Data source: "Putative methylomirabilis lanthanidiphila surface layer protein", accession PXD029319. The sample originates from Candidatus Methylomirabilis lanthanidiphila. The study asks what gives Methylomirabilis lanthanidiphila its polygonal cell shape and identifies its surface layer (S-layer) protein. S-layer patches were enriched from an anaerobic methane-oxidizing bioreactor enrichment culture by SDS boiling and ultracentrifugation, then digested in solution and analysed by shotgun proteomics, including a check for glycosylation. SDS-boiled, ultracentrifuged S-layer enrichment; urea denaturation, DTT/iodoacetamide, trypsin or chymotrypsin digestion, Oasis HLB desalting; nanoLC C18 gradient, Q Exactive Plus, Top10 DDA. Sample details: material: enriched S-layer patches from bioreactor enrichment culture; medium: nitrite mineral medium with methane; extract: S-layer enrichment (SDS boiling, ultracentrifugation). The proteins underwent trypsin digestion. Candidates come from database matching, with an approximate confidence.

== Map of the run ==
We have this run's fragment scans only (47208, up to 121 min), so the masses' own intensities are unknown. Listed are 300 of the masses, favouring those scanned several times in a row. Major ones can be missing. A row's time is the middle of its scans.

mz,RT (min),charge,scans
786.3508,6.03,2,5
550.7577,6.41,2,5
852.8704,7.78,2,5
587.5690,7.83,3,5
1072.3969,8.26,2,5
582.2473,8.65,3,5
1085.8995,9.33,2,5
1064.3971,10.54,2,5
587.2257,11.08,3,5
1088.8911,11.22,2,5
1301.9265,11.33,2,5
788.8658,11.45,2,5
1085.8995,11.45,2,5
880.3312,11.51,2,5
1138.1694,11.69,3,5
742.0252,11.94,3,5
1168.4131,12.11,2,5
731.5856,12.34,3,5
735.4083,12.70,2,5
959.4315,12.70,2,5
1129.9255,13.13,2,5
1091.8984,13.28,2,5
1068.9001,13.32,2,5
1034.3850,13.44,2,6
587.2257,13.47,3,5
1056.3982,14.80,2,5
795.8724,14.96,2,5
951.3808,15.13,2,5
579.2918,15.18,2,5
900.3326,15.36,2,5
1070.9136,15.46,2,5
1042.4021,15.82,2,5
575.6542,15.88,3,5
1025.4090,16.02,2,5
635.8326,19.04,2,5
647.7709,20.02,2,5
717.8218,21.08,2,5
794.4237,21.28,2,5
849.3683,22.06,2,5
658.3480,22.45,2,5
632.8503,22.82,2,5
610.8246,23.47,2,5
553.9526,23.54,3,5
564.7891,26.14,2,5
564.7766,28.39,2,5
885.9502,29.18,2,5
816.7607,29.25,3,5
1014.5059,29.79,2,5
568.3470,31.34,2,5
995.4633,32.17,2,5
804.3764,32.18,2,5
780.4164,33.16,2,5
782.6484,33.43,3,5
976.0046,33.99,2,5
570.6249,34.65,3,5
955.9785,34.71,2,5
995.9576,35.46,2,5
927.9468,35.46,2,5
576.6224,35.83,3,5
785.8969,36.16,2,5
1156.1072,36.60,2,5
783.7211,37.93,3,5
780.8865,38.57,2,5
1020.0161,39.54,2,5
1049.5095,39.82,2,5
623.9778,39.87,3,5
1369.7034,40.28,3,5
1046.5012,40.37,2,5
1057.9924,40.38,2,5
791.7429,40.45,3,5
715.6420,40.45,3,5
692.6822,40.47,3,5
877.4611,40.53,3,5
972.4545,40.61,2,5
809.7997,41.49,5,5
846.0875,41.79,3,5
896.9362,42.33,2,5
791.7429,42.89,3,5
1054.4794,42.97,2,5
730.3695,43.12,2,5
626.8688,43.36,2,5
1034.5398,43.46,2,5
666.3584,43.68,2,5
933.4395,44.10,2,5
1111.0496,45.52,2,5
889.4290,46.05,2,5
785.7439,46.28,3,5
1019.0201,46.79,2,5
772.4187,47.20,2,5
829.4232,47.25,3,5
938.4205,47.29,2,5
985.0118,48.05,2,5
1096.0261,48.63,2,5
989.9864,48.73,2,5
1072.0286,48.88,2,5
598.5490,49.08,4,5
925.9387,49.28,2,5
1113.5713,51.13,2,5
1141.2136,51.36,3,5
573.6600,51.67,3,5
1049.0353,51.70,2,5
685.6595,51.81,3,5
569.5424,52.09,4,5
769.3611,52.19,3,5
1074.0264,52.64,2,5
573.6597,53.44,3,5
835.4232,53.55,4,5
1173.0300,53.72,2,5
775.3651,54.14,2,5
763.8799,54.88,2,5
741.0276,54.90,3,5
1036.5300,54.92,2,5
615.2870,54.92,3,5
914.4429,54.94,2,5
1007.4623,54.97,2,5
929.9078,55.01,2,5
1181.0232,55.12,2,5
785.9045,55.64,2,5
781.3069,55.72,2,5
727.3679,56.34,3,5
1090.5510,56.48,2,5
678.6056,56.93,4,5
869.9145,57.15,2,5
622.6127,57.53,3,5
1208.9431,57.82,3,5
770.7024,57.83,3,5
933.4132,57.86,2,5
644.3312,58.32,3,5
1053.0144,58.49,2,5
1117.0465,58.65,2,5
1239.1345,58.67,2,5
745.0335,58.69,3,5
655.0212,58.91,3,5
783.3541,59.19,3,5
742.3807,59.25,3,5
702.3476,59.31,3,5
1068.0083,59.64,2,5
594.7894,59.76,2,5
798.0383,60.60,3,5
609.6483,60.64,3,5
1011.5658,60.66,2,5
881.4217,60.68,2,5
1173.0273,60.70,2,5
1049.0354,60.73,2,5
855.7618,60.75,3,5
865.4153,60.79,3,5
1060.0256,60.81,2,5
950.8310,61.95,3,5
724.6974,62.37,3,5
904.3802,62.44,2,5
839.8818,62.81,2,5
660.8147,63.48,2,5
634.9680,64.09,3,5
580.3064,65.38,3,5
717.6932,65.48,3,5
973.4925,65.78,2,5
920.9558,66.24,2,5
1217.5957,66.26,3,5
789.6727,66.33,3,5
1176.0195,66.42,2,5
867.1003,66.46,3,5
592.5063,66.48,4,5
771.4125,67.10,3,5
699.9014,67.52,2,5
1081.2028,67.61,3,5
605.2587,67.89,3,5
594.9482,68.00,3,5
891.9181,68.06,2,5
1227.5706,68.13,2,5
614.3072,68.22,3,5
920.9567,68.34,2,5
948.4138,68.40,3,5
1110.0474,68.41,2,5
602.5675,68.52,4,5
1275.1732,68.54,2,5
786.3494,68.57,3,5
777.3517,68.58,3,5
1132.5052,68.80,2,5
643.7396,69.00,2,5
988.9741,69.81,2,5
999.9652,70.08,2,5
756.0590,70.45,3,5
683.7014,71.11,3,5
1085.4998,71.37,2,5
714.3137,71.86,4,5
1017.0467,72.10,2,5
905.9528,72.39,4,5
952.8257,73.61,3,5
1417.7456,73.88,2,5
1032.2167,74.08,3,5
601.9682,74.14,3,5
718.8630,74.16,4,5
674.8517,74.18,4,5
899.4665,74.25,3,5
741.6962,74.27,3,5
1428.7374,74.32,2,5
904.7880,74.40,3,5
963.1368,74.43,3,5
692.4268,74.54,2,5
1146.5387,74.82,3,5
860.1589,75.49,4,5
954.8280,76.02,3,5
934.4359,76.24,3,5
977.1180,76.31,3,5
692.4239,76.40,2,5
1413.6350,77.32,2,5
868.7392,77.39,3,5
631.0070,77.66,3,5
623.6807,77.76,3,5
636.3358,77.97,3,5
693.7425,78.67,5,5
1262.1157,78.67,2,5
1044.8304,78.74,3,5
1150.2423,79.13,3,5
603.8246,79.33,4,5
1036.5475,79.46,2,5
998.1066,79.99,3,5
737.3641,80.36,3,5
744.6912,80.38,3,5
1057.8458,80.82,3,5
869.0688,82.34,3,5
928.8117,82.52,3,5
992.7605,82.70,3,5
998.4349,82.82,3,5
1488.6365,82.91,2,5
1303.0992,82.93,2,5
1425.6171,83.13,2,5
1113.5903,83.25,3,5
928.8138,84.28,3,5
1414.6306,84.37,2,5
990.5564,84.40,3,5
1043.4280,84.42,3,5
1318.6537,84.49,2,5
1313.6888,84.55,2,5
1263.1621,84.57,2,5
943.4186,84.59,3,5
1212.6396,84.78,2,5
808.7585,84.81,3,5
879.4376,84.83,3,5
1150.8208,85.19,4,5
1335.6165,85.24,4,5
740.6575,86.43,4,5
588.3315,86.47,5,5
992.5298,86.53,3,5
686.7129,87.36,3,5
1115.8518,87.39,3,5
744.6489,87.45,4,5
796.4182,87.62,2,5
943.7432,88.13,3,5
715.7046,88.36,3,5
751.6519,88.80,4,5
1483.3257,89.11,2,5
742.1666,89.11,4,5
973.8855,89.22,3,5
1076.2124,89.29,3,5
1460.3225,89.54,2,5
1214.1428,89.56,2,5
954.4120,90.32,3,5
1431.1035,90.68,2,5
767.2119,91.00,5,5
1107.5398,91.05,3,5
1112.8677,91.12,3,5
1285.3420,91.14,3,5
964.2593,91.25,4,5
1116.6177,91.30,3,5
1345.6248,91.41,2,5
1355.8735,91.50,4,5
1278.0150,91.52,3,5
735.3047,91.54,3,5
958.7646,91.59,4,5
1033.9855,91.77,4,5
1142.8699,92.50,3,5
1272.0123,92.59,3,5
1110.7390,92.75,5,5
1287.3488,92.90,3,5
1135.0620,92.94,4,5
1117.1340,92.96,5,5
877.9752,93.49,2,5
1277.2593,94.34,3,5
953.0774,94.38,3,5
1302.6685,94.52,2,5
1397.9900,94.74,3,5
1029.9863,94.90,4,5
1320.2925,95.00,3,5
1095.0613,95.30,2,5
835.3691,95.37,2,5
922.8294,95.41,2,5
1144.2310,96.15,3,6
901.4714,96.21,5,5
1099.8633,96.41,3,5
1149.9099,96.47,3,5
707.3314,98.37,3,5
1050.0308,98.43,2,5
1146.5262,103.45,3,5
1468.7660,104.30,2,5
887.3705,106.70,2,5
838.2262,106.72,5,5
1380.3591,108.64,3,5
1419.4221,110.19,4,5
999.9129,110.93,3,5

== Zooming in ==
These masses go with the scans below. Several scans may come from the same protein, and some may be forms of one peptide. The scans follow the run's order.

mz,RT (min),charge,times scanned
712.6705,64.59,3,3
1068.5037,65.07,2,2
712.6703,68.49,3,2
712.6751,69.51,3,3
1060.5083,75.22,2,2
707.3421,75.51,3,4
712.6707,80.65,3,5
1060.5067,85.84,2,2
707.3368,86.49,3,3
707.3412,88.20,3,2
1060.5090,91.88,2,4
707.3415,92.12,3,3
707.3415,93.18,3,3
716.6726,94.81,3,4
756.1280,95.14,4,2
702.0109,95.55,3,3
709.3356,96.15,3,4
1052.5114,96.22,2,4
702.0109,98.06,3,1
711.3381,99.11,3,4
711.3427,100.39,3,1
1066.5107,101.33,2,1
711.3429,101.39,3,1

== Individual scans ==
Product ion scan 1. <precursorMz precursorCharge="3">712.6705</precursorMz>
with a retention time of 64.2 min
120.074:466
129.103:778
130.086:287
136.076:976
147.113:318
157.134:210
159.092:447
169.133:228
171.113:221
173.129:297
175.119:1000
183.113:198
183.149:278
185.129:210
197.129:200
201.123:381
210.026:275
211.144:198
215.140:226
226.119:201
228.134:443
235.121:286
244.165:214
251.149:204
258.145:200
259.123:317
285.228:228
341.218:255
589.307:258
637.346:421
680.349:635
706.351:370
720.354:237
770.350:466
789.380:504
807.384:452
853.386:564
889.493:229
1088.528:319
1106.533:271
Identified fragments:
175.119 y1
770.350 y6
235.121 b2
589.307 b6
720.354 b7
807.384 b8
1106.533 b11
706.351 y6-CH4SO
853.386 y7-CH4SO
789.380 b8-H2O
1088.528 b11-H2O
136.076 Y immonium
Proposed sequence: HPSGPLMSIADLM(ox)GM(ox)EYVR
P(correct): 0.90
Protein: Ammonia monooxygenase (MELA_02442, A0A564ZNC4)

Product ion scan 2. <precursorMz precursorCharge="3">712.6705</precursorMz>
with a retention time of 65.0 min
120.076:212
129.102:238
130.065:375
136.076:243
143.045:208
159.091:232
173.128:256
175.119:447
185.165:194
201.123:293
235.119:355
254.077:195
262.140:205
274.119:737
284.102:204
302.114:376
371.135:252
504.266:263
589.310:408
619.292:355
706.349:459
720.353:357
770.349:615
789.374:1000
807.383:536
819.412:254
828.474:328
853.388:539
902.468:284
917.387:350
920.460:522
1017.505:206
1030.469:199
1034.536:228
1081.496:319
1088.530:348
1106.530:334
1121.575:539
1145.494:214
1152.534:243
The same precursor as scan 1. Recurring here: that scan's b2, b6, b7, b8, b11, y1 and y6.
Identified fragments:
175.119 y1
770.349 y6
917.387 y7
1030.469 y8
1145.494 y9
235.119 b2
589.310 b6
720.353 b7
807.383 b8
920.460 b9
1106.530 b11
706.349 y6-CH4SO
853.388 y7-CH4SO
1081.496 y9-CH4SO
1152.534 y10-CH4SO
789.374 b8-H2O
1088.530 b11-H2O
173.128 internal-SI-CO
201.123 internal-SI
136.076 Y immonium
Proposed sequence: HPSGPLMSIADLM(ox)GM(ox)EYVR
P(correct): 0.99
Protein: Ammonia monooxygenase (MELA_02442, A0A564ZNC4)

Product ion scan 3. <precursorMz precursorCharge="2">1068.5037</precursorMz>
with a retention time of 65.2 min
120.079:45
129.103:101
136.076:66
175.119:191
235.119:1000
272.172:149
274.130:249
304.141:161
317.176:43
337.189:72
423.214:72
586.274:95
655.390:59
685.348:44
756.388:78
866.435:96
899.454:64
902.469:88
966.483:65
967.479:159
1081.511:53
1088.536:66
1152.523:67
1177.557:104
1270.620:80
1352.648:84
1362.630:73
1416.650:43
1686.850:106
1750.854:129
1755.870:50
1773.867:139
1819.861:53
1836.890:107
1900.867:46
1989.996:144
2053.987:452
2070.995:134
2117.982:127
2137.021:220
Identified fragments:
175.119 y1
1416.650 y12
235.119 b2
1352.648 y12-CH4SO
1750.854 y16-CH4SO
304.141 b3-H2O
902.469 b9-H2O
1088.536 b11-H2O
136.076 Y immonium
Proposed sequence: HPSGPLMSIADLM(ox)GM(ox)EYVR
P(correct): 0.60
Protein: Ammonia monooxygenase (MELA_02442, A0A564ZNC4), if the peptide is right

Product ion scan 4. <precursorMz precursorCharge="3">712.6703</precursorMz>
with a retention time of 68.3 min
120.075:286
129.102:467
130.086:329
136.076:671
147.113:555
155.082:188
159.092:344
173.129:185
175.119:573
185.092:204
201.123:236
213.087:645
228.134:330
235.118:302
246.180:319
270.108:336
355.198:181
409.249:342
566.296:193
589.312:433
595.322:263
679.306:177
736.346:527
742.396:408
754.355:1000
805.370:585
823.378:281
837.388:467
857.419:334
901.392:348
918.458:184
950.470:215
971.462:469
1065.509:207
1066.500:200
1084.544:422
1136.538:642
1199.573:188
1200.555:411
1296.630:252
The same precursor as scan 1, but 4 min later. A modification may sit on another residue here, which would move the fragments between the two sites. Recurring here: scan 1's b2, b6 and y1.
Identified fragments:
175.119 y1
566.296 y4
754.355 y6
901.392 y7
1200.555 y10
235.118 b2
589.312 b6
736.346 b7
823.378 b8
1065.509 y9-CH4SO
1136.538 y10-CH4SO
805.370 b8-H2O
918.458 b9-H2O
355.198 internal-SGPL
136.076 Y immonium
Proposed sequence: HPSGPLM(ox)SIADLM(ox)GMEYVR
P(correct): 0.98
Protein: Ammonia monooxygenase (MELA_02442, A0A564ZNC4)

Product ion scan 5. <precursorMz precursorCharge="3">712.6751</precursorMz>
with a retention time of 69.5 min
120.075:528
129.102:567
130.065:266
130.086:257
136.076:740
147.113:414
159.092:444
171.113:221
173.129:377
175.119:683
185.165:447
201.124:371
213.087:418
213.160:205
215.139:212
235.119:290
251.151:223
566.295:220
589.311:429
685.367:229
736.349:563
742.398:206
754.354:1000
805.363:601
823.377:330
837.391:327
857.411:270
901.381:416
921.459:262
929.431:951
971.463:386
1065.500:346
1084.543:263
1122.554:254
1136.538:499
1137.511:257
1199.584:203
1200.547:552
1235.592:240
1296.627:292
Same precursor as scan 1, but 5 min later. A modification may sit on another residue here, which would move the fragments between the two sites. The peaks in common include that scan's b2, b6 and y1.
Identified fragments:
175.119 y1
566.295 y4
754.354 y6
901.381 y7
1200.547 y10
235.119 b2
589.311 b6
736.349 b7
823.377 b8
1235.592 b12
837.391 y7-CH4SO
1065.500 y9-CH4SO
1136.538 y10-CH4SO
805.363 b8-H2O
136.076 Y immonium
Proposed sequence: HPSGPLM(ox)SIADLM(ox)GMEYVR
P(correct): 0.98
Protein: Ammonia monooxygenase (MELA_02442, A0A564ZNC4)

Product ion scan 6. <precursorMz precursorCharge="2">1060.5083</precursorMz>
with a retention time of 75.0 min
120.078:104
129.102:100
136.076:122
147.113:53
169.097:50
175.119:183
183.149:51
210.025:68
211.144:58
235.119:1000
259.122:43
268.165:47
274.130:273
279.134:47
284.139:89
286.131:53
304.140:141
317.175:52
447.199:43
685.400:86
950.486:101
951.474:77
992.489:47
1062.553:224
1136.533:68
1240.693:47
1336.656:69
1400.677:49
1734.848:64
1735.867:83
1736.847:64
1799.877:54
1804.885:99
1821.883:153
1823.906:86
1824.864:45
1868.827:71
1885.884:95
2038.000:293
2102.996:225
Identified fragments:
175.119 y1
1400.677 y12
1885.884 y17
235.119 b2
1136.533 y10-CH4SO
1336.656 y12-CH4SO
1734.848 y16-CH4SO
1821.883 y17-CH4SO
1868.827 y17-NH3
304.140 b3-H2O
268.165 internal-GPL
136.076 Y immonium
Proposed sequence: HPSGPLMSIADLMGM(ox)EYVR
P(correct): 0.25
Next best: HPSGPLMSIADLM(ox)GMEYVR - 0.25; HPSGPLM(ox)SIADLMGMEYVR - 0.05
Same sequence; the site is what is uncertain.
Protein: Ammonia monooxygenase (MELA_02442, A0A564ZNC4), if the peptide is right

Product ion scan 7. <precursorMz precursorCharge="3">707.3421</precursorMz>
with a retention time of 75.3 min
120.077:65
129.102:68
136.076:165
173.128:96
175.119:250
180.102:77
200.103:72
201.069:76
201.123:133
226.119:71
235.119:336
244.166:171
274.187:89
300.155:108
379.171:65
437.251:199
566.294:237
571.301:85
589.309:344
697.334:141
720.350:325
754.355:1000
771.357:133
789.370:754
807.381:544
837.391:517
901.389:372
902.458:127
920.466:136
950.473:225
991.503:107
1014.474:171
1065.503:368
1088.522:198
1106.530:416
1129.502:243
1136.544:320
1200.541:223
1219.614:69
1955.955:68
Compared with scan 4, this peptide measures about 15.98 Da lighter. The peaks in common include that scan's b2, b6, y1, y4, y6, y7 and y10. Shifted by that mass: scan 4's b7 to 720.350, b8 to 807.381.
Identified fragments:
175.119 y1
274.187 y2
437.251 y3
566.294 y4
697.334 y5
754.355 y6
901.389 y7
1014.474 y8
1129.502 y9
1200.541 y10
235.119 b2
379.171 b4
589.309 b6
720.350 b7
807.381 b8
920.466 b9
991.503 b10
1106.530 b11
1219.614 b12
837.391 y7-CH4SO
950.473 y8-CH4SO
1065.503 y9-CH4SO
1136.544 y10-CH4SO
571.301 b6-H2O
789.370 b8-H2O
902.458 b9-H2O
1088.522 b11-H2O
173.128 internal-SI-CO
201.123 internal-SI
300.155 internal-IAD
136.076 Y immonium
Proposed sequence: HPSGPLMSIADLM(ox)GMEYVR
P(correct): 0.99
Protein: Ammonia monooxygenase (MELA_02442, A0A564ZNC4)

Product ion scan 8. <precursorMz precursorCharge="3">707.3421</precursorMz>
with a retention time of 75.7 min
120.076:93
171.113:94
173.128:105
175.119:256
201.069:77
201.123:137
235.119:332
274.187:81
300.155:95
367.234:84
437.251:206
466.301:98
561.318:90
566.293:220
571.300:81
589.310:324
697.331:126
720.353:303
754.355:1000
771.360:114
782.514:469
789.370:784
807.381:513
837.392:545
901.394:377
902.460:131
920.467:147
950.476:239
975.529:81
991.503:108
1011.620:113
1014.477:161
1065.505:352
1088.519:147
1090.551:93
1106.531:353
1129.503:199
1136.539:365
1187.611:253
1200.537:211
Same precursor as scan 7 and at about the same time. Shared peaks include that scan's y3, y4, y5, y6, y7, y8, y9 and y10.
Identified fragments:
175.119 y1
274.187 y2
437.251 y3
566.293 y4
697.331 y5
754.355 y6
901.394 y7
1014.477 y8
1129.503 y9
1200.537 y10
235.119 b2
589.310 b6
720.353 b7
807.381 b8
920.467 b9
991.503 b10
1106.531 b11
837.392 y7-CH4SO
950.476 y8-CH4SO
1065.505 y9-CH4SO
1136.539 y10-CH4SO
571.300 b6-H2O
789.370 b8-H2O
902.460 b9-H2O
1088.519 b11-H2O
561.318 a6
173.128 internal-SI-CO
201.123 internal-SI
300.155 internal-IAD
Proposed sequence: HPSGPLMSIADLM(ox)GMEYVR
P(correct): 0.99
Protein: Ammonia monooxygenase (MELA_02442, A0A564ZNC4)

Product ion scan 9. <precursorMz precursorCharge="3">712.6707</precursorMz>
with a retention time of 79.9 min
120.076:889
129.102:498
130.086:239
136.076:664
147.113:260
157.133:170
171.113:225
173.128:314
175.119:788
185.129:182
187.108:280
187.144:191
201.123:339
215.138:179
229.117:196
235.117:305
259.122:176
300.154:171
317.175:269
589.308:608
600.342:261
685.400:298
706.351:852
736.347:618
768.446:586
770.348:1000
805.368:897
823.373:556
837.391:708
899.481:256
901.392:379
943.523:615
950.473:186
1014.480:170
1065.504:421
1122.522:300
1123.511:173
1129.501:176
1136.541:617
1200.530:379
Same precursor as scan 1, but 16 min later. A modification may sit on another residue here, which would move the fragments between the two sites. The peaks in common include that scan's b2, b6, y1 and y6.
Identified fragments:
175.119 y1
770.348 y6
901.392 y7
1014.480 y8
1129.501 y9
1200.530 y10
235.117 b2
589.308 b6
736.347 b7
823.373 b8
1122.522 b11
706.351 y6-CH4SO
837.391 y7-CH4SO
950.473 y8-CH4SO
1065.504 y9-CH4SO
1136.541 y10-CH4SO
805.368 b8-H2O
157.133 internal-IA-CO
173.128 internal-SI-CO
185.129 internal-IA
201.123 internal-SI
229.117 internal-DL
300.154 internal-IAD
136.076 Y immonium
Proposed sequence: HPSGPLM(ox)SIADLMGM(ox)EYVR
P(correct): 0.98
Protein: Ammonia monooxygenase (MELA_02442, A0A564ZNC4)

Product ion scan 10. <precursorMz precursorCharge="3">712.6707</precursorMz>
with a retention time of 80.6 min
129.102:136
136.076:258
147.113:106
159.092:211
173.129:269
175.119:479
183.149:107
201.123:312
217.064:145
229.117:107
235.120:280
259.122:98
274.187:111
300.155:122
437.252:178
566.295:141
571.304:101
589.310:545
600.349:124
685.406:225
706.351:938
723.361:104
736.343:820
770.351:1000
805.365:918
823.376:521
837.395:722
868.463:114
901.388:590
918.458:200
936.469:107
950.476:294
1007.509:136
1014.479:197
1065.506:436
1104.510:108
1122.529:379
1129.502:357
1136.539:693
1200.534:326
The same precursor as scan 9. Recurring here: that scan's b8, b11, y1, y6, y7, y8, y9 and y10.
Identified fragments:
175.119 y1
274.187 y2
437.252 y3
566.295 y4
770.351 y6
901.388 y7
1014.479 y8
1129.502 y9
1200.534 y10
235.120 b2
589.310 b6
736.343 b7
823.376 b8
936.469 b9
1007.509 b10
1122.529 b11
706.351 y6-CH4SO
837.395 y7-CH4SO
950.476 y8-CH4SO
1065.506 y9-CH4SO
1136.539 y10-CH4SO
571.304 b6-H2O
805.365 b8-H2O
918.458 b9-H2O
1104.510 b11-H2O
173.129 internal-SI-CO
201.123 internal-SI
229.117 internal-DL
300.155 internal-IAD
136.076 Y immonium
Proposed sequence: HPSGPLM(ox)SIADLMGM(ox)EYVR
P(correct): 0.99
Protein: Ammonia monooxygenase (MELA_02442, A0A564ZNC4)

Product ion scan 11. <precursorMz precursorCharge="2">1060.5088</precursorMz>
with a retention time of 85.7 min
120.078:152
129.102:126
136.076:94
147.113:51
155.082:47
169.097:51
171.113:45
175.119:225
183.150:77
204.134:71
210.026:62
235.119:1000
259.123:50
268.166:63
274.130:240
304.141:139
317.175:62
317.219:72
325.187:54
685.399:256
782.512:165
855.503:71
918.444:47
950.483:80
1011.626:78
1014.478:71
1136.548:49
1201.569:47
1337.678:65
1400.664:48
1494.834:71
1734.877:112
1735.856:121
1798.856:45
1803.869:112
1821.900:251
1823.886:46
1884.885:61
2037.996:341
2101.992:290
Identified fragments:
175.119 y1
1014.478 y8
1400.664 y12
1798.856 y16
235.119 b2
950.483 y8-CH4SO
1136.548 y10-CH4SO
1821.900 y17-CH4SO
304.141 b3-H2O
268.166 internal-GPL
136.076 Y immonium
Proposed sequence: HPSGPLMSIADLMGM(ox)EYVR
P(correct): 0.45
Next best: HPSGPLMSIADLM(ox)GMEYVR - 0.40
Same sequence; the site is what is uncertain.
Protein: Ammonia monooxygenase (MELA_02442, A0A564ZNC4)

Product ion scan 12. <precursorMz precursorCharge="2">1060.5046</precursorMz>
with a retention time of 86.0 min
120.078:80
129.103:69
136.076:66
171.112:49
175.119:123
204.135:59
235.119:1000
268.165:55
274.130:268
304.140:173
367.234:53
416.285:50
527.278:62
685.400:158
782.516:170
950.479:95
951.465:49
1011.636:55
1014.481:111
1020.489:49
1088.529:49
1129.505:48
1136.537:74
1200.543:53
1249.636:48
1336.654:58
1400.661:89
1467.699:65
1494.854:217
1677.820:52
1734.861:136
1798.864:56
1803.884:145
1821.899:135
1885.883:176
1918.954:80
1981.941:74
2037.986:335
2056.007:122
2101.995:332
Identified fragments:
175.119 y1
1014.481 y8
1129.505 y9
1200.543 y10
1400.661 y12
1798.864 y16
1885.883 y17
235.119 b2
950.479 y8-CH4SO
1136.537 y10-CH4SO
1249.636 y11-CH4SO
1336.654 y12-CH4SO
1467.699 y13-CH4SO
1734.861 y16-CH4SO
1821.899 y17-CH4SO
1918.954 y18-CH4SO
304.140 b3-H2O
1088.529 b11-H2O
268.165 internal-GPL
136.076 Y immonium
Proposed sequence: HPSGPLMSIADLMGM(ox)EYVR
P(correct): 0.45
Next best: HPSGPLMSIADLM(ox)GMEYVR - 0.45
Same sequence; the site is what is uncertain.
Protein: Ammonia monooxygenase (MELA_02442, A0A564ZNC4)

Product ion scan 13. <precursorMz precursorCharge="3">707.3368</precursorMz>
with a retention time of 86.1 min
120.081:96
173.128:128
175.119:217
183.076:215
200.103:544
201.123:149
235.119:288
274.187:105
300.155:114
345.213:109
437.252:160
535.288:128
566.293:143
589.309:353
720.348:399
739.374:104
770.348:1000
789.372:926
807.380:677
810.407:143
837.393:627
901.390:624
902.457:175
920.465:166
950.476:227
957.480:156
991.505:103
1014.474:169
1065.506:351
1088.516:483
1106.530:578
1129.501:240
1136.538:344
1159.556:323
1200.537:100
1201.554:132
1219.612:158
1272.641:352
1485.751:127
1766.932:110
The same precursor as scan 7, but 11 min later. A modification may sit on another residue here, which would move the fragments between the two sites. The peaks in common include scan 7's y1, y2, y3, y4, y7, y8, y9 and y10.
Identified fragments:
175.119 y1
274.187 y2
437.252 y3
566.293 y4
770.348 y6
901.390 y7
1014.474 y8
1129.501 y9
1200.537 y10
235.119 b2
589.309 b6
720.348 b7
807.380 b8
920.465 b9
991.505 b10
1106.530 b11
1219.612 b12
837.393 y7-CH4SO
950.476 y8-CH4SO
1065.506 y9-CH4SO
1136.538 y10-CH4SO
789.372 b8-H2O
902.457 b9-H2O
1088.516 b11-H2O
173.128 internal-SI-CO
201.123 internal-SI
300.155 internal-IAD
Proposed sequence: HPSGPLMSIADLMGM(ox)EYVR
P(correct): 0.99
Protein: Ammonia monooxygenase (MELA_02442, A0A564ZNC4)

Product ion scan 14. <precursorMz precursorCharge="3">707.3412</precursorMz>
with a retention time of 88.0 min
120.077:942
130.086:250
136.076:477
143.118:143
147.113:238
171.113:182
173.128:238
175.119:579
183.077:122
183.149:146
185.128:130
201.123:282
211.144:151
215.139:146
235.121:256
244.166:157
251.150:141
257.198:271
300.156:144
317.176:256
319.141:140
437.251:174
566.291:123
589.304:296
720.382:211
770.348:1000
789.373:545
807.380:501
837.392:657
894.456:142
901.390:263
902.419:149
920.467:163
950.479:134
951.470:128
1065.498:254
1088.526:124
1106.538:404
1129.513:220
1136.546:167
The same precursor as scan 7, but 13 min later. A modification may sit on another residue here, which would move the fragments between the two sites. Recurring here: that scan's b8, b9, b11, y1, y3, y4, y7 and y9.
Identified fragments:
175.119 y1
437.251 y3
566.291 y4
770.348 y6
901.390 y7
1129.513 y9
235.121 b2
589.304 b6
807.380 b8
920.467 b9
1106.538 b11
837.392 y7-CH4SO
950.479 y8-CH4SO
1065.498 y9-CH4SO
1136.546 y10-CH4SO
789.373 b8-H2O
1088.526 b11-H2O
173.128 internal-SI-CO
183.149 internal-PL-CO
185.128 internal-IA
201.123 internal-SI
211.144 internal-PL
300.156 internal-IAD
136.076 Y immonium
Proposed sequence: HPSGPLMSIADLMGM(ox)EYVR
P(correct): 0.98
Protein: Ammonia monooxygenase (MELA_02442, A0A564ZNC4)

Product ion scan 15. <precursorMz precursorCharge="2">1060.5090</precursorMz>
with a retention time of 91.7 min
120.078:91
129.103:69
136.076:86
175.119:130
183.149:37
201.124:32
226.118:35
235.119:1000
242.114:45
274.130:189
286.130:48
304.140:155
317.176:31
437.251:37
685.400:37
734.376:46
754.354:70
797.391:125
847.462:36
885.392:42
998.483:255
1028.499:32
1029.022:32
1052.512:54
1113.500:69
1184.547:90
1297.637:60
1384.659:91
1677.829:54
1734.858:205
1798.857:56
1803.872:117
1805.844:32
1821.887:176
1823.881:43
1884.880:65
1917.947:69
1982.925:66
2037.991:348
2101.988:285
Same neutral mass as scan 7, in a different charge state, but 16 min later. A modification may sit on another residue here, which would move the fragments between the two sites. Shared peaks include that scan's b2, y1, y3 and y6.
Identified fragments:
175.119 y1
437.251 y3
754.354 y6
885.392 y7
998.483 y8
1113.500 y9
1184.547 y10
1297.637 y11
1384.659 y12
1798.857 y16
1982.925 y18
235.119 b2
1677.829 y15-CH4SO
1734.858 y16-CH4SO
1821.887 y17-CH4SO
304.140 b3-H2O
1028.499 parent-CH4SO++
201.124 internal-SI
242.114 internal-PSG
136.076 Y immonium
Proposed sequence: HPSGPLM(ox)SIADLMGMEYVR
P(correct): 0.99
Protein: Ammonia monooxygenase (MELA_02442, A0A564ZNC4)

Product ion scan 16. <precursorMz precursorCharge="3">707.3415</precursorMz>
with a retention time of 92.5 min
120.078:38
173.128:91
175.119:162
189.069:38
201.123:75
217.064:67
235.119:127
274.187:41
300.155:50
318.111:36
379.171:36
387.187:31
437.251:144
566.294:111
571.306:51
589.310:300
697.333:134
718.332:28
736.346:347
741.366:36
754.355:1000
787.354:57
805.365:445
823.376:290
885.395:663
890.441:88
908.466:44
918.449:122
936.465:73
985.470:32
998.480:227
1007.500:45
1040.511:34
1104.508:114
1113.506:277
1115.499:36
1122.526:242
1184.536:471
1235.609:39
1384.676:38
Same neutral mass as scan 15, in a different charge state. The peaks in common include that scan's b2, y1, y3, y6, y7, y8, y9 and y10.
Identified fragments:
175.119 y1
274.187 y2
437.251 y3
566.294 y4
697.333 y5
754.355 y6
885.395 y7
998.480 y8
1113.506 y9
1184.536 y10
235.119 b2
379.171 b4
589.310 b6
736.346 b7
823.376 b8
936.465 b9
1007.500 b10
1122.526 b11
1235.609 b12
718.332 b7-H2O
805.365 b8-H2O
918.449 b9-H2O
1104.508 b11-H2O
908.466 a9
173.128 internal-SI-CO
189.069 internal-MG
201.123 internal-SI
300.155 internal-IAD
318.111 internal-GME
387.187 internal-SIAD
Proposed sequence: HPSGPLM(ox)SIADLMGMEYVR
P(correct): 0.99
Protein: Ammonia monooxygenase (MELA_02442, A0A564ZNC4)

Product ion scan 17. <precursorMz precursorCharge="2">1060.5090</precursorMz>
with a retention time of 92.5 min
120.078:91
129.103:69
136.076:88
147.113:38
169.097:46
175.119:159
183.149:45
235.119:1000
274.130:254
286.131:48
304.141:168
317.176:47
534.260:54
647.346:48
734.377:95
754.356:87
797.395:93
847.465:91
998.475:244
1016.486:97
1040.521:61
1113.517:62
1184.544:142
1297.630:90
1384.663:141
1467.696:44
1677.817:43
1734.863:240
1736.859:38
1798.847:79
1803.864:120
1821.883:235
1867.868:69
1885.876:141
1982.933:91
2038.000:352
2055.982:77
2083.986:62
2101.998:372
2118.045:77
Same precursor as scan 15. The peaks in common include that scan's y6, y8, y9, y10, y11, y12, y16 and y18.
Identified fragments:
175.119 y1
754.356 y6
998.475 y8
1113.517 y9
1184.544 y10
1297.630 y11
1384.663 y12
1798.847 y16
1885.876 y17
1982.933 y18
235.119 b2
1467.696 y13-CH4SO
1734.863 y16-CH4SO
1821.883 y17-CH4SO
1867.868 y17-H2O
304.141 b3-H2O
136.076 Y immonium
Proposed sequence: HPSGPLM(ox)SIADLMGMEYVR
P(correct): 0.99
Protein: Ammonia monooxygenase (MELA_02442, A0A564ZNC4)

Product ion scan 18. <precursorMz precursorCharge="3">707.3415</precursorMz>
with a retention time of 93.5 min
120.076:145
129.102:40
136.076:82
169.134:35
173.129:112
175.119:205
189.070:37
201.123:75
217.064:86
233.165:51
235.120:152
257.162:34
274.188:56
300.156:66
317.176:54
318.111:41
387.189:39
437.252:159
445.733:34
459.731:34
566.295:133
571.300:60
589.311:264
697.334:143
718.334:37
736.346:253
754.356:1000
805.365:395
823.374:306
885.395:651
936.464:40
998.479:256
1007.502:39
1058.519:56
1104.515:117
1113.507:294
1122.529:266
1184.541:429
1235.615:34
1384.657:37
The same precursor as scan 16. The peaks in common include scan 16's y3, y4, y5, y6, y7, y8, y9 and y10.
Identified fragments:
175.119 y1
274.188 y2
437.252 y3
566.295 y4
697.334 y5
754.356 y6
885.395 y7
998.479 y8
1113.507 y9
1184.541 y10
1384.657 y12
235.120 b2
589.311 b6
736.346 b7
823.374 b8
936.464 b9
1007.502 b10
1122.529 b11
1235.615 b12
257.162 y2-NH3
571.300 b6-H2O
718.334 b7-H2O
805.365 b8-H2O
459.731 b9-H2O++
1104.515 b11-H2O
173.129 internal-SI-CO
189.070 internal-MG
201.123 internal-SI
300.156 internal-IAD
318.111 internal-GME
387.189 internal-SIAD
136.076 Y immonium
Proposed sequence: HPSGPLM(ox)SIADLMGMEYVR
P(correct): 0.99
Protein: Ammonia monooxygenase (MELA_02442, A0A564ZNC4)

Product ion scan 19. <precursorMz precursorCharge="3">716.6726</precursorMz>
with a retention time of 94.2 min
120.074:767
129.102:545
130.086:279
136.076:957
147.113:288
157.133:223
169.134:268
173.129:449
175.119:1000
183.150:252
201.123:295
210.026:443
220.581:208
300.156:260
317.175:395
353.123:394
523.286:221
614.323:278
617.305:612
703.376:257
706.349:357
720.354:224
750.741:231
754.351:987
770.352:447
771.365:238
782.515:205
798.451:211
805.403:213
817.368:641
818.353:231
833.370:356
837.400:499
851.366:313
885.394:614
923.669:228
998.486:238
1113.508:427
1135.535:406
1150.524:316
Identified fragments:
175.119 y1
754.351 y6
885.394 y7
998.486 y8
1113.508 y9
617.305 b6
851.366 b8
1150.524 b11
300.156 b6-H2O++
833.370 b8-H2O
136.076 Y immonium
Proposed sequence: (fo)-HPSGPLM(ox)SIADLMGMEYVR
P(correct): 0.25
Next best: HPS(fo)GPLM(ox)SIADLMGMEYVR - 0.15
Same sequence; the site is what is uncertain.
Protein: Ammonia monooxygenase (MELA_02442, A0A564ZNC4), if the peptide is right

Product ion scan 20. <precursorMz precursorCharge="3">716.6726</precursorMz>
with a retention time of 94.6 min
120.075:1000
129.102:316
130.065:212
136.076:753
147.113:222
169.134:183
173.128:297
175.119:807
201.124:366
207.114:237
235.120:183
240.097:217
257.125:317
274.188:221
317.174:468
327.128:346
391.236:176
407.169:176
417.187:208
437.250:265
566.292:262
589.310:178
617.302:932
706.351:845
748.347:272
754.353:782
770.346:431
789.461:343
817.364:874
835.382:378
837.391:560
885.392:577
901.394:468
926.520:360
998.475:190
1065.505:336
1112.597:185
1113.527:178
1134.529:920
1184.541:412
Against scan 5, this peptide measures about 11.99 Da heavier. Shared peaks include that scan's y1, y4, y6 and y7. Moved by the same mass: scan 5's b7 to 748.347, b8 to 835.382.
Identified fragments:
175.119 y1
274.188 y2
437.250 y3
566.292 y4
754.353 y6
901.394 y7
407.169 b4
617.302 b6
748.347 b7
835.382 b8
1134.529 b11
837.391 y7-CH4SO
1065.505 y9-CH4SO
817.364 b8-H2O
235.120 a2
589.310 a6
173.128 internal-SI-CO
201.124 internal-SI
136.076 Y immonium
Proposed sequence: (fo)-HPSGPLMSIADLM(ox)GMEYVR
P(correct): 0.55
Next best: (fo)-HPSGPLMSIADLMGM(ox)EYVR - 0.25
Same sequence; the site is what is uncertain.
Protein: Ammonia monooxygenase (MELA_02442, A0A564ZNC4), if the peptide is right

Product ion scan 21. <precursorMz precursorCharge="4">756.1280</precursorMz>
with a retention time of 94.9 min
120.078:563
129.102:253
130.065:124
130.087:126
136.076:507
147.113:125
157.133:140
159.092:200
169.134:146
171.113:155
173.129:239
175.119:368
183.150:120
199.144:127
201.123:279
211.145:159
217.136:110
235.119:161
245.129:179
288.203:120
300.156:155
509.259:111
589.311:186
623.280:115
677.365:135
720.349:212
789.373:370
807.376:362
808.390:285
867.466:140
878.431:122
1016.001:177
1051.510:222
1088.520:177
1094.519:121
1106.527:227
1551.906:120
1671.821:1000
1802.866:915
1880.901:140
Compared with scan 5, the neutral mass is about 885.48 Da heavier. Recurring here: that scan's b2, b6 and y1.
Identified fragments:
175.119 y1
288.203 y2
677.365 y5
1671.821 y14
1802.866 y15
1016.001 y17++
1051.510 y18++
235.119 b2
589.311 b6
720.349 b7
807.376 b8
1106.527 b11
789.373 b8-H2O
1088.520 b11-H2O
173.129 internal-SI-CO
183.150 internal-PL-CO
201.123 internal-SI
211.145 internal-PL
300.156 internal-IAD
136.076 Y immonium
Proposed sequence: HPSGPLMSIADLMGMEYVRSATPEYIR
P(correct): 0.90
Protein: Ammonia monooxygenase (MELA_02442, A0A564ZNC4)

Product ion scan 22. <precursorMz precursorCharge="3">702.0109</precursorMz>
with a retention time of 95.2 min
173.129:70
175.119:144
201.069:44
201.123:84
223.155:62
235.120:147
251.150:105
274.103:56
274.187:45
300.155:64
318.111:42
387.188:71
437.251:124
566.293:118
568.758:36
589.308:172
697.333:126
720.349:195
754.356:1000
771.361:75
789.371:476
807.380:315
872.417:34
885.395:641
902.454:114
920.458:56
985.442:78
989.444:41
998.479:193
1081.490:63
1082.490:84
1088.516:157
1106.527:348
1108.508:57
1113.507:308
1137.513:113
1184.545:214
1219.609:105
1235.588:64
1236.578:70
Against scan 13, the neutral mass is about 15.98 Da lighter. Shared peaks include that scan's b8, b9, b11, b12, y1, y2, y3 and y4. Moved by the same mass: scan 13's y6 to 754.356, y7 to 885.395, y8 to 998.479, y9 to 1113.507, y10 to 1184.545.
Identified fragments:
175.119 y1
274.187 y2
437.251 y3
566.293 y4
697.333 y5
754.356 y6
885.395 y7
998.479 y8
1113.507 y9
1184.545 y10
235.120 b2
589.308 b6
720.349 b7
807.380 b8
920.458 b9
1106.527 b11
1219.609 b12
789.371 b8-H2O
902.454 b9-H2O
1088.516 b11-H2O
173.129 internal-SI-CO
201.123 internal-SI
300.155 internal-IAD
318.111 internal-GME
387.188 internal-SIAD
Proposed sequence: HPSGPLMSIADLMGMEYVR
P(correct): 0.99
Protein: Ammonia monooxygenase (MELA_02442, A0A564ZNC4)

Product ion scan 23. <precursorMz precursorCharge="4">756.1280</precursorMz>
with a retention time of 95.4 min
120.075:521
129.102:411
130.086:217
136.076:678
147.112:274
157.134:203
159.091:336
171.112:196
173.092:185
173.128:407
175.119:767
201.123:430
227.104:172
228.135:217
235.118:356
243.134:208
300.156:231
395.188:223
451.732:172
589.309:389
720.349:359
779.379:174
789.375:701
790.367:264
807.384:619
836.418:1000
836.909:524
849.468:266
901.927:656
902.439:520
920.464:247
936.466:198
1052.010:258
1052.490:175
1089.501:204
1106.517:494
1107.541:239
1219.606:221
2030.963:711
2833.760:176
The same precursor as scan 21. Recurring here: scan 21's b2, b6, b7, b8, b11 and y1.
Identified fragments:
175.119 y1
936.466 y8
836.418 y14++
901.927 y15++
2030.963 y17
235.118 b2
589.309 b6
720.349 b7
807.384 b8
920.464 b9
1106.517 b11
1219.606 b12
789.375 b8-H2O
395.188 b8-H2O++
902.439 b9-H2O
451.732 b9-H2O++
173.092 internal-AT
173.128 internal-SI-CO
201.123 internal-SI
227.104 internal-PE
300.156 internal-IAD
136.076 Y immonium
Proposed sequence: HPSGPLMSIADLMGMEYVRSATPEYIR
P(correct): 0.90
Protein: Ammonia monooxygenase (MELA_02442, A0A564ZNC4)

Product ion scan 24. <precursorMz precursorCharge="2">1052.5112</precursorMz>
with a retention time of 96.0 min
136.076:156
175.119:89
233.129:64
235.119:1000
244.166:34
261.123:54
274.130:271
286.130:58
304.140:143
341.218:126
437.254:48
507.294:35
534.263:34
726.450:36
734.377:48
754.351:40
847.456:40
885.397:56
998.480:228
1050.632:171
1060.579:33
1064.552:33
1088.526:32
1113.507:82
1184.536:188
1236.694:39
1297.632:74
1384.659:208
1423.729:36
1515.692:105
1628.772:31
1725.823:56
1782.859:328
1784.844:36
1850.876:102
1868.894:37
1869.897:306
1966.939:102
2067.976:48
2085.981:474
The same neutral mass as scan 22, at another charge. The peaks in common include scan 22's b2, y1, y3, y6, y7, y8, y9 and y10.
Identified fragments:
175.119 y1
437.254 y3
754.351 y6
885.397 y7
998.480 y8
1113.507 y9
1184.536 y10
1297.632 y11
1384.659 y12
1515.692 y13
1628.772 y14
1725.823 y15
1782.859 y16
1869.897 y17
1966.939 y18
235.119 b2
304.140 b3-H2O
1088.526 b11-H2O
136.076 Y immonium
Proposed sequence: HPSGPLMSIADLMGMEYVR
P(correct): 0.99
Protein: Ammonia monooxygenase (MELA_02442, A0A564ZNC4)

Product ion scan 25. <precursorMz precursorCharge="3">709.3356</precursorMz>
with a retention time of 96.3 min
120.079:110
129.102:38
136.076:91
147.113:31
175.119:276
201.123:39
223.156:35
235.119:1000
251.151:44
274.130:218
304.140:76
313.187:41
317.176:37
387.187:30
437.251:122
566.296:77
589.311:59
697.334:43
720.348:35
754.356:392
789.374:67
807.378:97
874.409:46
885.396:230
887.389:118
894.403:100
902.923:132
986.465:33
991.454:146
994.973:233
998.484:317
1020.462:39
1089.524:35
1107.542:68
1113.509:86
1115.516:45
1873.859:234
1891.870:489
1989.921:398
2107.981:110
Against scan 22, this peptide measures about 21.97 Da heavier. Shared peaks include that scan's b8, y1, y3, y4, y5, y6, y7 and y8.
Identified fragments:
175.119 y1
437.251 y3
566.296 y4
697.334 y5
754.356 y6
885.396 y7
998.484 y8
874.409 y15++
902.923 y16++
1891.870 y17
994.973 y18++
235.119 b2
589.311 b6
720.348 b7
807.378 b8
894.403 y16-NH3++
1873.859 y17-H2O
986.465 y18-NH3++
304.140 b3-H2O
789.374 b8-H2O
201.123 internal-SI
136.076 Y immonium
Proposed sequence: HPSGPLMSIADLMGMEYVR + a sodium ion in place of a proton (+21.982 Da) (site open)
P(correct): 0.90
Protein: Ammonia monooxygenase (MELA_02442, A0A564ZNC4)

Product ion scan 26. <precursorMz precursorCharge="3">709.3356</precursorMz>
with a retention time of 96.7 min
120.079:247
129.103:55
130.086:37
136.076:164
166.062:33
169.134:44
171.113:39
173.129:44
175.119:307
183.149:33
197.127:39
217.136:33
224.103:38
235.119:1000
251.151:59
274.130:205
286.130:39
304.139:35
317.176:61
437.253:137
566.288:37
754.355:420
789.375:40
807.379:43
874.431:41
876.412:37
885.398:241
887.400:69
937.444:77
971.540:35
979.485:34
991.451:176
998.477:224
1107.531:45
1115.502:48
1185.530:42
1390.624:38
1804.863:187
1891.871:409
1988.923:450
Same precursor as scan 25 and at about the same time. Shared peaks include that scan's b8, y1, y3, y4, y6, y7, y8 and y17.
Identified fragments:
175.119 y1
437.253 y3
566.288 y4
754.355 y6
885.398 y7
998.477 y8
1804.863 y16
1891.871 y17
1988.923 y18
235.119 b2
807.379 b8
937.444 y17-H2O++
304.139 b3-H2O
789.375 b8-H2O
136.076 Y immonium
Proposed sequence: HPSGPLMSIADLMGMEYVR plus a sodium ion in place of a proton (+21.982 Da), site not determined
P(correct): 0.90
Protein: Ammonia monooxygenase (MELA_02442, A0A564ZNC4)

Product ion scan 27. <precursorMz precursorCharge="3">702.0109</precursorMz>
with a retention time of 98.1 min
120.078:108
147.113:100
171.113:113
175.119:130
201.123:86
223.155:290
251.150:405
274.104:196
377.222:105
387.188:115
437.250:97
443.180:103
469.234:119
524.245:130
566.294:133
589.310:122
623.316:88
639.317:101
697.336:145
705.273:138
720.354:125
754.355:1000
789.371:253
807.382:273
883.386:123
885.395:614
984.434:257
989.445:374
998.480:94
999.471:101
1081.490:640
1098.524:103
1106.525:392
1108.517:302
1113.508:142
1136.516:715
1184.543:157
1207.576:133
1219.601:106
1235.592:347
The same precursor as scan 22, but 3 min later. The peaks in common include scan 22's y3, y4, y5, y6, y7, y8, y9 and y10.
Identified fragments:
175.119 y1
437.250 y3
566.294 y4
697.336 y5
754.355 y6
885.395 y7
998.480 y8
1113.508 y9
1184.543 y10
589.310 b6
720.354 b7
807.382 b8
1106.525 b11
789.371 b8-H2O
201.123 internal-SI
387.188 internal-SIAD
Proposed sequence: HPSGPLMSIADLMGMEYVR
P(correct): 0.99
Protein: Ammonia monooxygenase (MELA_02442, A0A564ZNC4)

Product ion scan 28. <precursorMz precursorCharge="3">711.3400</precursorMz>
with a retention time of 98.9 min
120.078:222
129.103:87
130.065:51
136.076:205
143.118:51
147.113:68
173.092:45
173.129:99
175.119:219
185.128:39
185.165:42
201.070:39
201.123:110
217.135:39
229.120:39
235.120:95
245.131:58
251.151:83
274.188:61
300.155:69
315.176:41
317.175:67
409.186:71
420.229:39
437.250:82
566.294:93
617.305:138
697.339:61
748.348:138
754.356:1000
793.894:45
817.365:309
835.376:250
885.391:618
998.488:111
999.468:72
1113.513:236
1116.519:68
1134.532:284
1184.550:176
Compared with scan 22, this peptide measures about 27.99 Da heavier. The peaks in common include scan 22's y3, y4, y5, y6, y7, y8, y9 and y10. Shifted by that mass: scan 22's b6 to 617.305, b7 to 748.348, b8 to 835.376, b11 to 1134.532.
Identified fragments:
175.119 y1
274.188 y2
437.250 y3
566.294 y4
697.339 y5
754.356 y6
885.391 y7
998.488 y8
1113.513 y9
1184.550 y10
235.120 b2
617.305 b6
748.348 b7
835.376 b8
1134.532 b11
420.229 y3-NH3
300.155 b6-H2O++
817.365 b8-H2O
409.186 b8-H2O++
1116.519 b11-H2O
173.129 internal-SI-CO
185.128 internal-IA
201.123 internal-SI
217.135 internal-LM-CO
229.120 internal-DL
245.131 internal-LM
136.076 Y immonium
Proposed sequence: HPS(fo)GPLMSIADLMGMEYVR
P(correct): 0.75
Next best: (fo)-HPSGPLMSIADLMGMEYVR - 0.05
Same sequence; the site is what is uncertain.
Protein: Ammonia monooxygenase (MELA_02442, A0A564ZNC4)

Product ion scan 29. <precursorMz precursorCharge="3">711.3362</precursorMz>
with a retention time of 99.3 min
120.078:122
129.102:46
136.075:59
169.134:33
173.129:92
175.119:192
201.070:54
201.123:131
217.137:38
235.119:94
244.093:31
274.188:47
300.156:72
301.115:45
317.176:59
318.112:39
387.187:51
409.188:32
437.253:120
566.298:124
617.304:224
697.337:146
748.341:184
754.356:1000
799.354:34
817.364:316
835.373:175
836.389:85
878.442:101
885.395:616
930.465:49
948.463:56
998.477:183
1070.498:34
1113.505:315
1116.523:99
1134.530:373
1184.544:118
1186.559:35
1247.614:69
Against scan 22, this peptide measures about 27.98 Da heavier. Shared peaks include scan 22's y3, y4, y5, y6, y7, y8, y9 and y10. Shifted by that mass: that scan's b7 to 748.341, b8 to 835.373.
Identified fragments:
175.119 y1
274.188 y2
437.253 y3
566.298 y4
697.337 y5
754.356 y6
885.395 y7
998.477 y8
1113.505 y9
1184.544 y10
235.119 b2
617.304 b6
748.341 b7
835.373 b8
948.463 b9
1134.530 b11
1247.614 b12
817.364 b8-H2O
409.188 b8-H2O++
1116.523 b11-H2O
173.129 internal-SI-CO
201.123 internal-SI
300.156 internal-IAD
318.112 internal-GME
387.187 internal-SIAD
136.075 Y immonium
Proposed sequence: HPS(fo)GPLMSIADLMGMEYVR
P(correct): 0.80
Protein: Ammonia monooxygenase (MELA_02442, A0A564ZNC4), if the peptide is right

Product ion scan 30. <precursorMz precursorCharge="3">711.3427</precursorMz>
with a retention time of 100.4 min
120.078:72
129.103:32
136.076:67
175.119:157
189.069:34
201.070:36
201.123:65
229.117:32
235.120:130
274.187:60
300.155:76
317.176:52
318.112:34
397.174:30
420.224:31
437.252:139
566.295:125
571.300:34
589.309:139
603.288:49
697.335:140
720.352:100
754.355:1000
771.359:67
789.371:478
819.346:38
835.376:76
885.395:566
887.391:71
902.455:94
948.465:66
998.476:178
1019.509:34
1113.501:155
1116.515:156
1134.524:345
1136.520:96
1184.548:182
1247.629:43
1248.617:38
Relative to scan 22, the neutral mass is about 28.00 Da heavier. Shared peaks include scan 22's y3, y4, y5, y6, y7, y8, y9 and y10. Shifted by that mass: scan 22's b8 to 835.376, b9 to 948.465, b11 to 1134.524, b12 to 1247.629.
Identified fragments:
175.119 y1
274.187 y2
437.252 y3
566.295 y4
697.335 y5
754.355 y6
885.395 y7
998.476 y8
1113.501 y9
1184.548 y10
235.120 b2
589.309 b6
720.352 b7
835.376 b8
948.465 b9
1019.509 b10
1134.524 b11
1247.629 b12
420.224 y3-NH3
571.300 b6-H2O
1116.515 b11-H2O
189.069 internal-MG
201.123 internal-S(fo)I-CO
229.117 internal-S(fo)I
300.155 internal-S(fo)IA
318.112 internal-GME
136.076 Y immonium
Proposed sequence: HPSGPLMS(fo)IADLMGMEYVR
P(correct): 0.90
Protein: Ammonia monooxygenase (MELA_02442, A0A564ZNC4)

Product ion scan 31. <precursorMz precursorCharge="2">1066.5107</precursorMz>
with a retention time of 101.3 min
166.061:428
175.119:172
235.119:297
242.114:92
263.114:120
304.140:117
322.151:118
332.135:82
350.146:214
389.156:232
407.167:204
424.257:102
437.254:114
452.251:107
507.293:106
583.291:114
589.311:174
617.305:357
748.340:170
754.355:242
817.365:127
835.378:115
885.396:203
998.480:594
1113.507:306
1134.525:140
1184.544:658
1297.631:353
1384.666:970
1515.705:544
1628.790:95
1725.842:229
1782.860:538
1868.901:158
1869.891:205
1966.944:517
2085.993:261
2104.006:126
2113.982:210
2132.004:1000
Same neutral mass as scan 30, in a different charge state. A modification may sit on another residue here, which would move the fragments between the two sites. Shared peaks include scan 30's b11, y1, y3, y6, y7, y8, y9 and y10.
Identified fragments:
175.119 y1
437.254 y3
754.355 y6
885.396 y7
998.480 y8
1113.507 y9
1184.544 y10
1297.631 y11
1384.666 y12
1515.705 y13
1628.790 y14
1725.842 y15
1782.860 y16
1869.891 y17
1966.944 y18
166.061 b1
263.114 b2
350.146 b3
407.167 b4
617.305 b6
748.340 b7
835.378 b8
1134.525 b11
332.135 b3-H2O
389.156 b4-H2O
817.365 b8-H2O
235.119 a2
322.151 a3
589.311 a6
2132.004 parent
242.114 internal-PSG
452.251 internal-PSGPL
583.291 internal-PSGPLM
Proposed sequence: (fo)-HPSGPLMSIADLMGMEYVR
P(correct): 0.90
Protein: Ammonia monooxygenase (MELA_02442, A0A564ZNC4)

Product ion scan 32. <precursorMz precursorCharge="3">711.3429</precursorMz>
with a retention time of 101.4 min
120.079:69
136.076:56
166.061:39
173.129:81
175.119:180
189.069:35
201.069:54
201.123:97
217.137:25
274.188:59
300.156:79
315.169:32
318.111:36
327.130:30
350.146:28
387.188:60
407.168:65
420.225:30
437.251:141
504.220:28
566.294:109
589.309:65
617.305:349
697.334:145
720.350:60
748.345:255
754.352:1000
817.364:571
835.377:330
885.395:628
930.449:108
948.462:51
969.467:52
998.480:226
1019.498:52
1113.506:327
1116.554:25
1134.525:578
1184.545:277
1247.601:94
The same neutral mass as scan 31, in a different charge state and at about the same time. Recurring here: that scan's b11, y1, y3, y6, y7, y8, y9 and y10.
Identified fragments:
175.119 y1
274.188 y2
437.251 y3
566.294 y4
697.334 y5
754.352 y6
885.395 y7
998.480 y8
1113.506 y9
1184.545 y10
166.061 b1
350.146 b3
407.168 b4
504.220 b5
617.305 b6
748.345 b7
835.377 b8
948.462 b9
1019.498 b10
1134.525 b11
1247.601 b12
420.225 y3-NH3
817.364 b8-H2O
930.449 b9-H2O
589.309 a6
720.350 a7
173.129 internal-SI-CO
189.069 internal-MG
201.123 internal-SI
300.156 internal-IAD
318.111 internal-GME
387.188 internal-SIAD
136.076 Y immonium
Proposed sequence: (fo)-HPSGPLMSIADLMGMEYVR
P(correct): 0.65
Next best: HPS(fo)GPLMSIADLMGMEYVR - 0.20
Same sequence; the site is what is uncertain.
Protein: Ammonia monooxygenase (MELA_02442, A0A564ZNC4)

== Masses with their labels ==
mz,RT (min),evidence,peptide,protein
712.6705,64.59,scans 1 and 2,HPSGPLMSIADLM(ox)GM(ox)EYVR,Ammonia monooxygenase (A0A564ZNC4)
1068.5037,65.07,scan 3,HPSGPLMSIADLM(ox)GM(ox)EYVR (uncertain),"Ammonia monooxygenase (A0A564ZNC4), if the peptide is right"
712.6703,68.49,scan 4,HPSGPLM(ox)SIADLM(ox)GMEYVR,Ammonia monooxygenase (A0A564ZNC4)
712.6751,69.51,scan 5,HPSGPLM(ox)SIADLM(ox)GMEYVR,Ammonia monooxygenase (A0A564ZNC4)
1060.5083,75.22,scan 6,HPSGPLMSIADLMGM(ox)EYVR (only a guess),"Ammonia monooxygenase (A0A564ZNC4), if the peptide is right"
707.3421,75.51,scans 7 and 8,HPSGPLMSIADLM(ox)GMEYVR,Ammonia monooxygenase (A0A564ZNC4)
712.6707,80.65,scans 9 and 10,HPSGPLM(ox)SIADLMGM(ox)EYVR,Ammonia monooxygenase (A0A564ZNC4)
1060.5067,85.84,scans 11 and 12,HPSGPLMSIADLMGM(ox)EYVR (site uncertain),Ammonia monooxygenase (A0A564ZNC4)
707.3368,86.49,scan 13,HPSGPLMSIADLMGM(ox)EYVR,Ammonia monooxygenase (A0A564ZNC4)
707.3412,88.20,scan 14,HPSGPLMSIADLMGM(ox)EYVR,Ammonia monooxygenase (A0A564ZNC4)
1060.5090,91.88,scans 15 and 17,HPSGPLM(ox)SIADLMGMEYVR,Ammonia monooxygenase (A0A564ZNC4)
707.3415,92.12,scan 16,HPSGPLM(ox)SIADLMGMEYVR,Ammonia monooxygenase (A0A564ZNC4)
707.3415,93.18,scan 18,HPSGPLM(ox)SIADLMGMEYVR,Ammonia monooxygenase (A0A564ZNC4)
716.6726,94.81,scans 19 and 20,(fo)-HPSGPLMSIADLM(ox)GMEYVR (uncertain),"Ammonia monooxygenase (A0A564ZNC4), if the peptide is right"
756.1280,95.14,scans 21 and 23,HPSGPLMSIADLMGMEYVRSATPEYIR,Ammonia monooxygenase (A0A564ZNC4)
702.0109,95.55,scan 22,HPSGPLMSIADLMGMEYVR,Ammonia monooxygenase (A0A564ZNC4)
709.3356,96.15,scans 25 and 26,"HPSGPLMSIADLMGMEYVR plus a sodium ion in place of a proton (+21.982 Da), site not determined",Ammonia monooxygenase (A0A564ZNC4)
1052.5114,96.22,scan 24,HPSGPLMSIADLMGMEYVR,Ammonia monooxygenase (A0A564ZNC4)
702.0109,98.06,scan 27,HPSGPLMSIADLMGMEYVR,Ammonia monooxygenase (A0A564ZNC4)
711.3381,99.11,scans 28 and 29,HPS(fo)GPLMSIADLMGMEYVR (uncertain),"Ammonia monooxygenase (A0A564ZNC4), if the peptide is right"
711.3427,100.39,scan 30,HPSGPLMS(fo)IADLMGMEYVR,Ammonia monooxygenase (A0A564ZNC4)
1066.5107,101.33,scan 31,(fo)-HPSGPLMSIADLMGMEYVR,Ammonia monooxygenase (A0A564ZNC4)
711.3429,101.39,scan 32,(fo)-HPSGPLMSIADLMGMEYVR (site uncertain),Ammonia monooxygenase (A0A564ZNC4)

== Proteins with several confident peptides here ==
- Scans 1, 2, 4, 5, 7, 8, 9, 10, 11, 12, 13, 14, 15, 16, 17, 18, 21, 22, 23, 24, 25, 26, 27, 28, 30, 31 and 32: 2 peptides of Ammonia monooxygenase (MELA_02442, A0A564ZNC4). These scans cover residues 168-194 of its 243 residues. Scans 3, 6, 19, 20 and 29 may belong here too.